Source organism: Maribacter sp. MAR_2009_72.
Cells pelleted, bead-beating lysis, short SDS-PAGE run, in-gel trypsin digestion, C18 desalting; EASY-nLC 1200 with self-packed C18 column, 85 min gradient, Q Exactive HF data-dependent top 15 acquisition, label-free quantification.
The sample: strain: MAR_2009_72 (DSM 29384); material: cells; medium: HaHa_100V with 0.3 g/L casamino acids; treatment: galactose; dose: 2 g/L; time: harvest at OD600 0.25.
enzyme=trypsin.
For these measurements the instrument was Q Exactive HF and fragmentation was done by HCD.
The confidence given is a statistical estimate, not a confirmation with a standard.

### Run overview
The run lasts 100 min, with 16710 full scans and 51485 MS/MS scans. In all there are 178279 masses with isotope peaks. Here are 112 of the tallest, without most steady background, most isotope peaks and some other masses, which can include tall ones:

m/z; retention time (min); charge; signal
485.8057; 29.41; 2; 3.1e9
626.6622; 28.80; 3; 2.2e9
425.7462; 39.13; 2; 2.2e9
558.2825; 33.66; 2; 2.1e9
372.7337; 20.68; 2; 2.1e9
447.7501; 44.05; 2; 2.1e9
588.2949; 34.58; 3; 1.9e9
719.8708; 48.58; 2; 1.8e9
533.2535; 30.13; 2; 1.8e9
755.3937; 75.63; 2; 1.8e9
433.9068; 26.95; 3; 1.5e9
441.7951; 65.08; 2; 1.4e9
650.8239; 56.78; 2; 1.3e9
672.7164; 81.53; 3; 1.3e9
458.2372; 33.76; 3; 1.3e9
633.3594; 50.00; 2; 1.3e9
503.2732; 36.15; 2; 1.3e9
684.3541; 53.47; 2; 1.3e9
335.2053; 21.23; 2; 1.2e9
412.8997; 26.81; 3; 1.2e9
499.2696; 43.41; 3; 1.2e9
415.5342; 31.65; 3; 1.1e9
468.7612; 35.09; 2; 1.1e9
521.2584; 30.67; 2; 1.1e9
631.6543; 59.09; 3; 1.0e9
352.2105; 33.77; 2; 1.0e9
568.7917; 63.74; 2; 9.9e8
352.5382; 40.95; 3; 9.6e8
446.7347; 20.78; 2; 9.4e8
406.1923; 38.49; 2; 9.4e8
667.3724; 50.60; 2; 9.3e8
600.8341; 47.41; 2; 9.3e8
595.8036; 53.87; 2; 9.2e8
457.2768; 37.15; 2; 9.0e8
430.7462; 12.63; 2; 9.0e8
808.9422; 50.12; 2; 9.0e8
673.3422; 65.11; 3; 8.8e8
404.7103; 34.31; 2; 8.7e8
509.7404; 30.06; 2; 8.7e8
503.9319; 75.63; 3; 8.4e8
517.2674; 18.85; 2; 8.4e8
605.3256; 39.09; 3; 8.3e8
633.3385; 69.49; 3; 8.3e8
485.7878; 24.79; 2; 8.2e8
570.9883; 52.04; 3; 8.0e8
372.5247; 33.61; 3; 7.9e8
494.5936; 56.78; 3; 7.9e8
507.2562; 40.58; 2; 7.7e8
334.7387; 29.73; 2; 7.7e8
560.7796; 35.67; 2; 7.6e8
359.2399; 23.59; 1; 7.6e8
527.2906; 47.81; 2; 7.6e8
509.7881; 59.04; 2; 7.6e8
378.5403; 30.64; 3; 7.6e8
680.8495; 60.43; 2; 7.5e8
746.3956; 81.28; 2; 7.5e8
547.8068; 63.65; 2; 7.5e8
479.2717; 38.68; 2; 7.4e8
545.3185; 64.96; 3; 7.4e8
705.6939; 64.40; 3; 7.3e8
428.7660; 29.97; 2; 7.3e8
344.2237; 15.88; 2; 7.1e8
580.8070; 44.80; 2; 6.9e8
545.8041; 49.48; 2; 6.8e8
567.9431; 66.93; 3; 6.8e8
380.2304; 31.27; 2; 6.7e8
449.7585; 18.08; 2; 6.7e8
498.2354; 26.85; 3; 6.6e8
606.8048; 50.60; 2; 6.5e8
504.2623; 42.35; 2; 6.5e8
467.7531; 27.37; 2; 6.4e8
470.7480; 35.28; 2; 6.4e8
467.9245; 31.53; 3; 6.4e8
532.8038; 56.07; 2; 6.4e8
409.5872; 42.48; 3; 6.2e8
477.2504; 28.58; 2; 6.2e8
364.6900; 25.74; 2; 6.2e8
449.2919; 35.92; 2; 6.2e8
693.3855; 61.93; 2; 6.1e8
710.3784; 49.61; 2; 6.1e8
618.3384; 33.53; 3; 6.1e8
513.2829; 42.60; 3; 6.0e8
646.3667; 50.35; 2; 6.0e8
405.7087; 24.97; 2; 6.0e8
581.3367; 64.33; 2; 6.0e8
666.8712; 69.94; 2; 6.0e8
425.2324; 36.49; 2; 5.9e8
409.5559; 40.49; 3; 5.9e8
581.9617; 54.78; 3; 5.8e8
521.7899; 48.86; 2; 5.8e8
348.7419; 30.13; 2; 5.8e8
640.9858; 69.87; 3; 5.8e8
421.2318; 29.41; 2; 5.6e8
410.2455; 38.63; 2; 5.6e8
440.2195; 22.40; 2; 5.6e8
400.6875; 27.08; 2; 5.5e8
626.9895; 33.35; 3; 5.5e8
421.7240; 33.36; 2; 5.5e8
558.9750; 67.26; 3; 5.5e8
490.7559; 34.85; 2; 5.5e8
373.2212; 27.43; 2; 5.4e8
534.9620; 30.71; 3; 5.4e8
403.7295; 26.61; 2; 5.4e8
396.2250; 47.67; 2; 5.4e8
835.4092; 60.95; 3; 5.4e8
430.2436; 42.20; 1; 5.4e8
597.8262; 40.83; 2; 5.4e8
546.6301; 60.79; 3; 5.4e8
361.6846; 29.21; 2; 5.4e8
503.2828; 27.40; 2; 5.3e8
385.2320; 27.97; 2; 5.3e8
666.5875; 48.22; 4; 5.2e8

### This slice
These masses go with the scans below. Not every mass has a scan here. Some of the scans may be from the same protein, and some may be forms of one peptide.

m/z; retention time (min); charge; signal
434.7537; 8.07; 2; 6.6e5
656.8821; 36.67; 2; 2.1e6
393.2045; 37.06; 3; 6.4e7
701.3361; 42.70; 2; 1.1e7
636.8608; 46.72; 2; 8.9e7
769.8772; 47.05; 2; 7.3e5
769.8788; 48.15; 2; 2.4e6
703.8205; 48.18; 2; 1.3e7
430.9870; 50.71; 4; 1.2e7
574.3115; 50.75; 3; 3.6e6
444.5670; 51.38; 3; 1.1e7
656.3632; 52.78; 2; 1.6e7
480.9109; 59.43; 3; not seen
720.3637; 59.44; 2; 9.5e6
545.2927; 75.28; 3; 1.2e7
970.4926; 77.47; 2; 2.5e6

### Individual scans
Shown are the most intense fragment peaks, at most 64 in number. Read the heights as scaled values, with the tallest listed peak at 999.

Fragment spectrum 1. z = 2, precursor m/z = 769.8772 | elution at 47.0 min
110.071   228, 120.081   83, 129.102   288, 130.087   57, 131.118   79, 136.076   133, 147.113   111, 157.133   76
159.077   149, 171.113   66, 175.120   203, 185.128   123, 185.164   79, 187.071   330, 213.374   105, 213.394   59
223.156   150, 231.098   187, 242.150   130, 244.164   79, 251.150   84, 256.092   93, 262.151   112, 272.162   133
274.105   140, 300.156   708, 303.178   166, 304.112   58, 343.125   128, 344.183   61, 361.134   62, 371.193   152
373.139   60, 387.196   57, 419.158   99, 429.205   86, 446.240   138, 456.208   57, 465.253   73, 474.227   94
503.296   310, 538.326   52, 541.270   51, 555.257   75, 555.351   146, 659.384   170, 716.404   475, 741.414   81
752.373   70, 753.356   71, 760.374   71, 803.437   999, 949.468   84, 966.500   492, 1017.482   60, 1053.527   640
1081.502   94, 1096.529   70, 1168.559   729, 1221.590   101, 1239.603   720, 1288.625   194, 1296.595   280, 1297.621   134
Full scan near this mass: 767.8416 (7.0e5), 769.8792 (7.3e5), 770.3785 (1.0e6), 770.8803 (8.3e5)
Fragment ions: Imm-Y 136.08, int(AI-CO) 157.13, a2 159.08, y1 175.12, int(AI) 185.13, b2 187.07, int(IQ) 242.15, int(ADS-H2O) 256.09, a3 272.16, int(ADS) 274.11, b3 300.16, y2 303.18, b4 371.19, y4 503.30, y6 659.38, y7 716.40, y8 803.44, y9-NH3 949.47, y9 966.50, y10 1053.53, y11 1168.56, y12-H2O 1221.59, y12 1239.60
ID: DAIADSYSGGVSIQR [0.99]

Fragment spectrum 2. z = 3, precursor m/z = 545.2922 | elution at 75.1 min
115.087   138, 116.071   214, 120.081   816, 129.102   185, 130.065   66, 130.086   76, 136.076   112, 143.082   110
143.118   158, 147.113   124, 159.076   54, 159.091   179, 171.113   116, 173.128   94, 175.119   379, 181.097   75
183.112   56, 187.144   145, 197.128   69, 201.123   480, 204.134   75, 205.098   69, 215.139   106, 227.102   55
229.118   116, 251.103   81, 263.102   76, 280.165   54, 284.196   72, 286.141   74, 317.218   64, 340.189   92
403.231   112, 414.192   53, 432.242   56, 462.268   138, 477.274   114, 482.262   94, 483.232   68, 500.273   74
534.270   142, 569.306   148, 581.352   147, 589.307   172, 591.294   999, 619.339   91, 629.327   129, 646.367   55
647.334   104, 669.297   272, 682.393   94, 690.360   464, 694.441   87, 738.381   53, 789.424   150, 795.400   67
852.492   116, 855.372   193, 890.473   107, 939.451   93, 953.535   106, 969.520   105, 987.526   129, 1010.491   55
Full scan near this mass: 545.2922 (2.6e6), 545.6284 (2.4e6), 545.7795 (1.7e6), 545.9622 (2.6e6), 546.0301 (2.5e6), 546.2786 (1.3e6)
Fragment ions: nothing assigned
ID: none found
Part of the spectrum fits: ADNRPDWMQLTGLIHDLGK, 4+, precursor 545.78. Ions: y1 147.11, y2 204.13, y3 317.22, y4 432.24, y5 569.31, b6 669.30, y6 682.39, y8 852.49, b7 855.37, y9 953.54

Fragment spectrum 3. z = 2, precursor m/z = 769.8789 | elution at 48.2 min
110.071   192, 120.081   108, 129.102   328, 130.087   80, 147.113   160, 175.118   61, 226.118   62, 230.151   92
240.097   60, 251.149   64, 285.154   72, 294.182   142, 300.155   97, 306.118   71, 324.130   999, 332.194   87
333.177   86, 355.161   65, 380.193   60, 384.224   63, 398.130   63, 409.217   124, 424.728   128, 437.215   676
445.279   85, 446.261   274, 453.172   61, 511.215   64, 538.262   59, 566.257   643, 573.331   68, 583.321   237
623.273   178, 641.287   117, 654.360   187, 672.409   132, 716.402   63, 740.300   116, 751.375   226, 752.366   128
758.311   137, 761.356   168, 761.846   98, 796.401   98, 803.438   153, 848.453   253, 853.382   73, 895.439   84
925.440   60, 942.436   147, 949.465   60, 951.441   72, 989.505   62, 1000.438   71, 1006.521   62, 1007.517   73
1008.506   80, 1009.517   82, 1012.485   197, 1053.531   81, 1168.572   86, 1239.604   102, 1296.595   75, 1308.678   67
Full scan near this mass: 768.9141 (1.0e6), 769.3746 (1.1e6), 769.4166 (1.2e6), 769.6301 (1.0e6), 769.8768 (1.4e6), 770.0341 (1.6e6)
Same precursor as scan 1. Recurring here: scan 1's b3, y1, y7, y8, y10, y11 and y12.
Fragment ions: y1 175.12, b3 300.16, y7 716.40, parent-NH3 2+ 761.36, y8 803.44, y9-NH3 949.47, y10 1053.53, y11 1168.57, y12 1239.60
ID: DAIADSYSGGVSIQR [0.90]

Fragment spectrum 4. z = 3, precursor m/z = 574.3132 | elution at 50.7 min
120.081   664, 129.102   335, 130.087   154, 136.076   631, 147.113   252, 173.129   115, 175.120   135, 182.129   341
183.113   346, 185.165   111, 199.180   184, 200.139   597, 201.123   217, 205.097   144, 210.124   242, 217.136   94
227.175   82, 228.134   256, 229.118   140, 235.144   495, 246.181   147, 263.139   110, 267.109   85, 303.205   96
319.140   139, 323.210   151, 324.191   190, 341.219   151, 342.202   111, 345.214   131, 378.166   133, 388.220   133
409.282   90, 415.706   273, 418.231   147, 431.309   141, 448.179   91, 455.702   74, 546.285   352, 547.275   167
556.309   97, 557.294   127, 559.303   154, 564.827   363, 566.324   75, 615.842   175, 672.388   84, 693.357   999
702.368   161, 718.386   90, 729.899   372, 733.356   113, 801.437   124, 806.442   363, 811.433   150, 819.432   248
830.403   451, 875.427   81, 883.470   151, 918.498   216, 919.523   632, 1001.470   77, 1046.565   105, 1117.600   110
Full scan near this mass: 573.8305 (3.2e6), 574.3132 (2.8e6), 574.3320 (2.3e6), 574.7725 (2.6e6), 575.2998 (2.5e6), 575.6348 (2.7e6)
Fragment ions: y1-H2O 129.10, y1-NH3 130.09, Imm-Y 136.08, y1 147.11, a2 235.14, b2 263.14, int(DIL) 342.20, b3 378.17, y3 431.31, y10 2+ 559.30, y11 2+ 615.84, y12 2+ 672.39, y6 718.39, y13 2+ 729.90, y14 2+ 811.43, y7 819.43, y8 918.50, y9 1046.57, y10 1117.60
ID: VYDILAQVTGDDKRK [0.99]
Looks chimeric with: QVLIFGNEVK, 2+, precursor 573.83. Ions: b2 228.13, y2 246.18, b3 341.22, y5 546.29, y6 693.36, y7 806.44, y8 919.52

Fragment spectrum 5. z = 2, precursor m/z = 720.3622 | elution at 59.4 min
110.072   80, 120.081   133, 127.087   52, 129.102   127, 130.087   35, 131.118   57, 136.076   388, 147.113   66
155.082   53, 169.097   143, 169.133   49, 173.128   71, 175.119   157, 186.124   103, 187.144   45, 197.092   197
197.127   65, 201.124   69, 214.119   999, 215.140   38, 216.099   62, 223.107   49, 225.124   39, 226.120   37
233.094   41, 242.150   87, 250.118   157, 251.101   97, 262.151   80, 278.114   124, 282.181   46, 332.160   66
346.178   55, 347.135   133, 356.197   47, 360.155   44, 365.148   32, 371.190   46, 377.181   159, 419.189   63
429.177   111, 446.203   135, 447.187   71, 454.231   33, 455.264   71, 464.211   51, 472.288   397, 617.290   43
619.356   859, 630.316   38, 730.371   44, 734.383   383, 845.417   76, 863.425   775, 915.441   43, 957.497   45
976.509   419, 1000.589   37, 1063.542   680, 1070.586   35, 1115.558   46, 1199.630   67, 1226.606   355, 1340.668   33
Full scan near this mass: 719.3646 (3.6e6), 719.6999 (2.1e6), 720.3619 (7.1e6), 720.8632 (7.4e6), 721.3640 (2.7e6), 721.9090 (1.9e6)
Fragment ions: Imm-F 120.08, Imm-Y 136.08, int(SI-CO) 173.13, y1 175.12, a2 186.12, b2-NH3 197.09, int(SI) 201.12, b2 214.12, int(YS-CO) 223.11, int(YS-H2O) 233.09, int(NY-CO) 250.12, int(YS) 251.10, y2 262.15, int(NY) 278.11, int(NYS-H2O) 347.14, b3-NH3 360.16, int(NYS) 365.15, b3 377.18, b4-H2O 446.20, b4-NH3 447.19, y4-NH3 455.26, b4 464.21, y4 472.29, y5 619.36, y6 734.38, y7-H2O 845.42, y7 863.43, y8 976.51, y9 1063.54, y10 1226.61
ID: VNYSIEDFPLSR [0.99]

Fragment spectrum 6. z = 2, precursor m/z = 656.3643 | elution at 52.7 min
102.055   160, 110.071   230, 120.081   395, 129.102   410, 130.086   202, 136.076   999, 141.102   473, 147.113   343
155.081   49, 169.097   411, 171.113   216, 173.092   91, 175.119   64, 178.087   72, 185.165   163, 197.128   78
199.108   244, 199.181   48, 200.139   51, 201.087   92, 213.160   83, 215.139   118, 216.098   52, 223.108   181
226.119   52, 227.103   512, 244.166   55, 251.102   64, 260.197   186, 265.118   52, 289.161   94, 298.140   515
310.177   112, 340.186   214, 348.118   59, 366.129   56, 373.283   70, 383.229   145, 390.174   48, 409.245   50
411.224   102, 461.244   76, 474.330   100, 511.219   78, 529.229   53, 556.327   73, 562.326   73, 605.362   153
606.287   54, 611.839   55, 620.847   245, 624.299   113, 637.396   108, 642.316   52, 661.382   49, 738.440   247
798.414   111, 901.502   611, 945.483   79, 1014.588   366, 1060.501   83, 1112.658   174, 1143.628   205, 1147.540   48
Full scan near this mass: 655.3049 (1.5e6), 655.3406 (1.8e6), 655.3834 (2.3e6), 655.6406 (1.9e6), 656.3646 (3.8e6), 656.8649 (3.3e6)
Fragment ions: Imm-E 102.06, y1-H2O 129.10, y1-NH3 130.09, Imm-Y 136.08, a2 141.10, y1 147.11, b2 169.10, int(TI-H2O) 197.13, int(PE-CO) 199.11, int(TI) 215.14, int(PE) 227.10, y2 260.20, int(YT) 265.12, b3 298.14, int(PEI) 340.19, y3 373.28, a4 383.23, b4 411.22, y4 474.33, int(YTYT) 529.23, y10-H2O 2+ 611.84, y10 2+ 620.85, y5 637.40, y6 738.44, y7 901.50, y8 1014.59, y9 1143.63
ID: APEIYTYTIIK [0.99]

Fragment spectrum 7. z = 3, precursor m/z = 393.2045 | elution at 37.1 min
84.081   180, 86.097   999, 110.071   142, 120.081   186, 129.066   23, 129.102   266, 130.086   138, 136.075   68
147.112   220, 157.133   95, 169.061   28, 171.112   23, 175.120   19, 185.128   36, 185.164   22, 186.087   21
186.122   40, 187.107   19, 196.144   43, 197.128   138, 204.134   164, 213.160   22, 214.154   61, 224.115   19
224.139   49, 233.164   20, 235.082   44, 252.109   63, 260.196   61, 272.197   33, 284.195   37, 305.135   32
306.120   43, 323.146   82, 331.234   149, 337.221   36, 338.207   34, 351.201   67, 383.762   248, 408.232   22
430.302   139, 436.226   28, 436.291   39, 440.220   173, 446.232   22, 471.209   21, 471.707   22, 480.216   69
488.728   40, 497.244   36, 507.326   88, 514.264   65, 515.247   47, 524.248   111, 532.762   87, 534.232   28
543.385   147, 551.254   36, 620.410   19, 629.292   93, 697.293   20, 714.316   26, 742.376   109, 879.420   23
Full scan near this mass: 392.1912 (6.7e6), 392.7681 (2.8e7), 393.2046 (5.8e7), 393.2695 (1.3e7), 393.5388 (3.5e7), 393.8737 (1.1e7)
Fragment ions: Imm-K-NH3 84.08, Imm-L/I 86.10, Imm-H 110.07, Imm-F 120.08, y1-H2O 129.10, y1-NH3 130.09, Imm-Y 136.08, y1 147.11, a2 157.13, b2 185.13, int(AN) 186.09, y2-H2O 186.12, y2-NH3 187.11, y2 204.13, int(NH-CO) 224.12, int(NH) 252.11, int(ANH) 323.15, y3 351.20, a4 408.23, b4 436.23, y7 2+ 440.22, int(NHLD) 480.22, y8-NH3 2+ 488.73, y8 2+ 497.24, y4 514.26, y9-NH3 2+ 524.25, y9 2+ 532.76, y5 629.29, y6 742.38
ID: LANHLDYFGK [0.99]

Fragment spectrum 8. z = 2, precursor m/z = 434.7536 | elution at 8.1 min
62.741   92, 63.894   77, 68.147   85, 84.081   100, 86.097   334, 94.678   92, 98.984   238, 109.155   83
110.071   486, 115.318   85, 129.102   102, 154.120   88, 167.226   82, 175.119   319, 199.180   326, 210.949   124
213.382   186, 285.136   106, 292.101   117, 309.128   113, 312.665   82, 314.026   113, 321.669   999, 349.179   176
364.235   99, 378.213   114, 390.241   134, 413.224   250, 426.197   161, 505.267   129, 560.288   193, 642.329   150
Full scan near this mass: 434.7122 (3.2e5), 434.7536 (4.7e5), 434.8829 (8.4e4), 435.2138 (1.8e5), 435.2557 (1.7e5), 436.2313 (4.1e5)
Fragment ions: Imm-K-NH3 84.08, Imm-L/I 86.10, Imm-H 110.07, y1 175.12, a2 199.18, y5-H2O 2+ 312.67, y5 2+ 321.67, b3 364.24, y6 2+ 378.21, y3 390.24, y4 505.27, y5 642.33
ID: LIHDSKR [0.99]
From: Protein involved in gliding motility GldD (SAMN05192540_0846, A0A1H4KAP9, Maribacter dokdonensis)

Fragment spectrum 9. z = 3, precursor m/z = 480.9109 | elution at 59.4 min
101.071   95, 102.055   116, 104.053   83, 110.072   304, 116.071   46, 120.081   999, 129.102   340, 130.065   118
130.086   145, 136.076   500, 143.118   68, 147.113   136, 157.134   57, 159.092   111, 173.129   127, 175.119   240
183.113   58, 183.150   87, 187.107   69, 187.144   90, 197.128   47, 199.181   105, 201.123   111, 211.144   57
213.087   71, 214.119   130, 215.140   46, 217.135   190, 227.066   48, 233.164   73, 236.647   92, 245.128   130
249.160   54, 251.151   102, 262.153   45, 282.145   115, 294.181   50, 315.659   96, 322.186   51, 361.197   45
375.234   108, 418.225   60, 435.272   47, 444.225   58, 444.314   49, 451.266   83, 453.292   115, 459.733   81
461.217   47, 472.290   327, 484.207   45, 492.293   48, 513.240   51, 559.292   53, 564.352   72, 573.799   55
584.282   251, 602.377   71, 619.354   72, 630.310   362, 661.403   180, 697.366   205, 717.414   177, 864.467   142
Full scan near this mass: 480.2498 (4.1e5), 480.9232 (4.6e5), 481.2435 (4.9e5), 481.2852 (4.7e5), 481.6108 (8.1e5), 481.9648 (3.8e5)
Fragment ions: Imm-E 102.06, Imm-F 120.08, Imm-Y 136.08, y1 175.12, b2 214.12, y4 2+ 236.65, y2-NH3 245.13, y2 262.15, y3 375.23, y4 472.29, b5-H2O 559.29, y5 619.35
ID: VNYSIEDFPLSR at M+1 [0.99]

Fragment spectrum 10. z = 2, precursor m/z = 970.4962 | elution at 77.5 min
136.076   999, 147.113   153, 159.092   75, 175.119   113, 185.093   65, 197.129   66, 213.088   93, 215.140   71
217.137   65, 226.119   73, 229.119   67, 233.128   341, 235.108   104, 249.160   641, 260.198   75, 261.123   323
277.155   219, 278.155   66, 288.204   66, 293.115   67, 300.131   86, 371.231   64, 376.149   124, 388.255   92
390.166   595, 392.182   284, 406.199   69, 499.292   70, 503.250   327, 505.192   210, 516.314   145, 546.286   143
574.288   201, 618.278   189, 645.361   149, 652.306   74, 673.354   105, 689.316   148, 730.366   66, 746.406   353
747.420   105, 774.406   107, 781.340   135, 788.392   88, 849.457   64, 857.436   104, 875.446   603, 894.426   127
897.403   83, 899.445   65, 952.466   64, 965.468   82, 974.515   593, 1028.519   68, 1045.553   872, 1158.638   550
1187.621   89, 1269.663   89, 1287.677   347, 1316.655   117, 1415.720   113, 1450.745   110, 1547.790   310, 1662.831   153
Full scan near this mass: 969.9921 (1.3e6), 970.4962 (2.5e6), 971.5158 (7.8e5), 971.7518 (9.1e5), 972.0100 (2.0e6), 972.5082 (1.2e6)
Fragment ions: Imm-Y 136.08, y1 147.11, int(DP-CO) 185.09, int(DP) 213.09, int(LD) 229.12, int(PY-CO) 233.13, a2 249.16, y2 260.20, int(PY) 261.12, b2 277.16, int(YE) 293.12, y3-NH3 371.23, int(DPY) 376.15, y3 388.26, int(PYE) 390.17, b3 392.18, int(YEL) 406.20, y4-NH3 499.29, int(PYEL) 503.25, int(DPYE) 505.19, y4 516.31, int(PYELA) 574.29, y5 645.36, int(PYELAV) 673.35, y6 746.41, y13 2+ 774.41, b6 781.34, y7-H2O 857.44, y7 875.45, b7 894.43, b8 965.47, y8 974.52, y9-NH3 1028.52, y9 1045.55, y10 1158.64, y11-H2O 1269.66, y11 1287.68, y12 1450.75, y13 1547.79, y14 1662.83
ID: YLDPYELAVETEQQLK at M+1 [0.99]

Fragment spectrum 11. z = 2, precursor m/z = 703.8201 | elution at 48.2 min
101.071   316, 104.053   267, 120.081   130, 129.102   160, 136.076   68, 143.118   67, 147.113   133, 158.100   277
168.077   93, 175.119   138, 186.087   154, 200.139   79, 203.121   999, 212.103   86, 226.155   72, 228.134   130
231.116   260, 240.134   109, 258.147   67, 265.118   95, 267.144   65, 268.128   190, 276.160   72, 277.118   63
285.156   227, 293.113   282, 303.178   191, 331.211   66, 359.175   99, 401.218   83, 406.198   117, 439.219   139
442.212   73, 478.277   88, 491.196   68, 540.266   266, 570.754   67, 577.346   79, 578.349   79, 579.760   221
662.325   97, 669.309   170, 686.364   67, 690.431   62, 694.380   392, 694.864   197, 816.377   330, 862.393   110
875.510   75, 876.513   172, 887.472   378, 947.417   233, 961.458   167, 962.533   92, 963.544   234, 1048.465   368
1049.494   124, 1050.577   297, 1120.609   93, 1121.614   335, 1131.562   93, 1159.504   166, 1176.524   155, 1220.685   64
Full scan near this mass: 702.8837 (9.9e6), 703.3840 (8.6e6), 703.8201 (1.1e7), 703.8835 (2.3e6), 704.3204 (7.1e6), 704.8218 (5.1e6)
Fragment ions: Imm-Q 101.07, Imm-M 104.05, Imm-F 120.08, y1-H2O 129.10, Imm-Y 136.08, y1 147.11, a2 203.12, b2 231.12, y2-H2O 258.15, b3 359.18, y3 439.22, b4-H2O 442.21, y4 540.27, y9-H2O 2+ 579.76, y5 669.31, y6 816.38, y7 947.42, y8 1048.47, y9-NH3 1159.50, y9 1176.52
ID: MVQTMFETYEK [0.99]
Looks chimeric with: QGVASSGQIVFGVR, 2+, precursor 702.88. Ions: y1 175.12, b2 186.09, b3 285.16, y3 331.21, y4 478.28, y5 577.35, y6 690.43, y8 875.51, y11 1120.61

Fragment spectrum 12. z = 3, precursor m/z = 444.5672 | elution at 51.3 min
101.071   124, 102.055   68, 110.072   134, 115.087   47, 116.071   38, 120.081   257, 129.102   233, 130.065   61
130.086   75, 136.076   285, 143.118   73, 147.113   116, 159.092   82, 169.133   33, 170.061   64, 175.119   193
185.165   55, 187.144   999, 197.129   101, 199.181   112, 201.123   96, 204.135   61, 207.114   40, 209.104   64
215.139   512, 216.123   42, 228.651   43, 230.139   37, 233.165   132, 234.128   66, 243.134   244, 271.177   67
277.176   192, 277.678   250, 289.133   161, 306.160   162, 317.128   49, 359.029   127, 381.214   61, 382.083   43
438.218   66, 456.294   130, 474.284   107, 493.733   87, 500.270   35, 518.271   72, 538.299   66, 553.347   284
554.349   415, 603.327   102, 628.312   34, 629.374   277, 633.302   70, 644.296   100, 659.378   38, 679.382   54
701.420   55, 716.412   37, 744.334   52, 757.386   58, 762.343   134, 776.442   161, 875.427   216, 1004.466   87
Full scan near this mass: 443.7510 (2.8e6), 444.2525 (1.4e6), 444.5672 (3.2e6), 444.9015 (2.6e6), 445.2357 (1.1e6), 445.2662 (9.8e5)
Fragment ions: Imm-E 102.06, Imm-H 110.07, Imm-F 120.08, y1-H2O 129.10, y1-NH3 130.09, y1 147.11, a2 187.14, b2-H2O 197.13, b2 215.14, y3 381.21, y7 2+ 438.22, y8-H2O 2+ 493.73, y4 518.27, y5 633.30, y6-H2O 744.33, y6 762.34, y7 875.43, y8 1004.47
ID: TLLEIEDHFSK [0.99]

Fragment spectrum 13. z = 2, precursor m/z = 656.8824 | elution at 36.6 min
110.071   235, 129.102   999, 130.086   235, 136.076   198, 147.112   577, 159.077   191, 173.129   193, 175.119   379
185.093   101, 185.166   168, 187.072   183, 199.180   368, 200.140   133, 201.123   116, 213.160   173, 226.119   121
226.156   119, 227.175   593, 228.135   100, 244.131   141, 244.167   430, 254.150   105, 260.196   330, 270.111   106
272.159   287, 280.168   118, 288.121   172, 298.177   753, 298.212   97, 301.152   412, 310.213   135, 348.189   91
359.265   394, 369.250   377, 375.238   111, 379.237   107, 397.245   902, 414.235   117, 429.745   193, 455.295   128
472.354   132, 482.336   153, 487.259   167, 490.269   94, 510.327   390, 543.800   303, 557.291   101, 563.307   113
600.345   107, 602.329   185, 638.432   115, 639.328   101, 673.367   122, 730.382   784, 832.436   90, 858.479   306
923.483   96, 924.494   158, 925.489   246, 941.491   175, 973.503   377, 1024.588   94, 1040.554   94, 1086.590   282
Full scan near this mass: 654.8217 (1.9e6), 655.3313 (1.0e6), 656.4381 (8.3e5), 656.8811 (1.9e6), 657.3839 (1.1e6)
Fragment ions: y1 175.12, a2 199.18, b2 227.18, int(DKG) 301.15, int(IDKG) 414.24, y8 2+ 429.75, b4 455.30, y9 2+ 487.26, y10 2+ 543.80, y11 2+ 600.35, y5 602.33, y6 673.37, y7 730.38, y8 858.48, y9 973.50, y10 1086.59
ID: LLIDKGAALNER [0.99]

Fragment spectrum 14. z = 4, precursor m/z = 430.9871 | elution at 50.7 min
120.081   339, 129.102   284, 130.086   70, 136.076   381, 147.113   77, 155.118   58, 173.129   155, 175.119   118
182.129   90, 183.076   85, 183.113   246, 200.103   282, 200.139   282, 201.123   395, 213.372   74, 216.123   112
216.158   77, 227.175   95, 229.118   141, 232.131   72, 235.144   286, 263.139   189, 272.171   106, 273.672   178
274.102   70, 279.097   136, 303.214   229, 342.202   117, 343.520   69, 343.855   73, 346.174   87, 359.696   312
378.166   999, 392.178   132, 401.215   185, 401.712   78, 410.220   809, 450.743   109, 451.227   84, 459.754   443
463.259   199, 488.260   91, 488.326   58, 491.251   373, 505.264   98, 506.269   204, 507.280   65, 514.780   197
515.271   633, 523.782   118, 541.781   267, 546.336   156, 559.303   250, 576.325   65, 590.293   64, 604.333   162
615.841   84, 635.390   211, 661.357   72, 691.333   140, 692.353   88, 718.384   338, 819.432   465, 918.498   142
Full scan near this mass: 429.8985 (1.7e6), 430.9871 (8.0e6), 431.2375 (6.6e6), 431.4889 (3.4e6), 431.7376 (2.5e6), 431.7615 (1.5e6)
Same neutral mass as scan 4, at another charge and at about the same time. Recurring here: scan 4's b2, b3, y1, y6, y7, y8, y10 2+ and y11 2+.
Fragment ions: y1-H2O 129.10, y1-NH3 130.09, Imm-Y 136.08, y1 147.11, int(VT-CO) 173.13, int(VT-H2O) 183.11, int(AQ) 200.10, int(VT) 201.12, y3 2+ 216.16, int(IL) 227.18, int(DI) 229.12, a2 235.14, b2 263.14, y4 2+ 273.67, int(TGD) 274.10, int(YD) 279.10, y2 303.21, int(DIL) 342.20, y6 2+ 359.70, b3 378.17, y7-H2O 2+ 401.22, y7 2+ 410.22, y8 2+ 459.75, b4 491.25, int(YDIL) 505.26, y9-H2O 2+ 514.78, y9-NH3 2+ 515.27, y9 2+ 523.78, y4 546.34, y10 2+ 559.30, b5 604.33, y11 2+ 615.84, y5 661.36, y6 718.38, y7 819.43, y8 918.50
ID: VYDILAQVTGDDKRK [0.99]

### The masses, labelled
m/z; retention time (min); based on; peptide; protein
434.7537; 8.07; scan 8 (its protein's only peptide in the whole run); LIHDSKR; Protein involved in gliding motility GldD (A0A1H4KAP9) (rests on one peptide)
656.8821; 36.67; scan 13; LLIDKGAALNER; -
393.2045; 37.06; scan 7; LANHLDYFGK; -
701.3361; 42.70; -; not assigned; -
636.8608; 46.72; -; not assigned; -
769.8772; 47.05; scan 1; DAIADSYSGGVSIQR; -
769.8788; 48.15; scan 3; DAIADSYSGGVSIQR; -
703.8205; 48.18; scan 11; MVQTMFETYEK; -
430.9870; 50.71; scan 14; VYDILAQVTGDDKRK; -
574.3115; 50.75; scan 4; VYDILAQVTGDDKRK; -
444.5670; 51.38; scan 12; TLLEIEDHFSK; -
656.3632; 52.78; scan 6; APEIYTYTIIK; -
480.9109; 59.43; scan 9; VNYSIEDFPLSR at M+1; -
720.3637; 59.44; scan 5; VNYSIEDFPLSR; -
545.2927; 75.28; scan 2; not assigned; -
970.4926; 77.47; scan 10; YLDPYELAVETEQQLK at M+1; -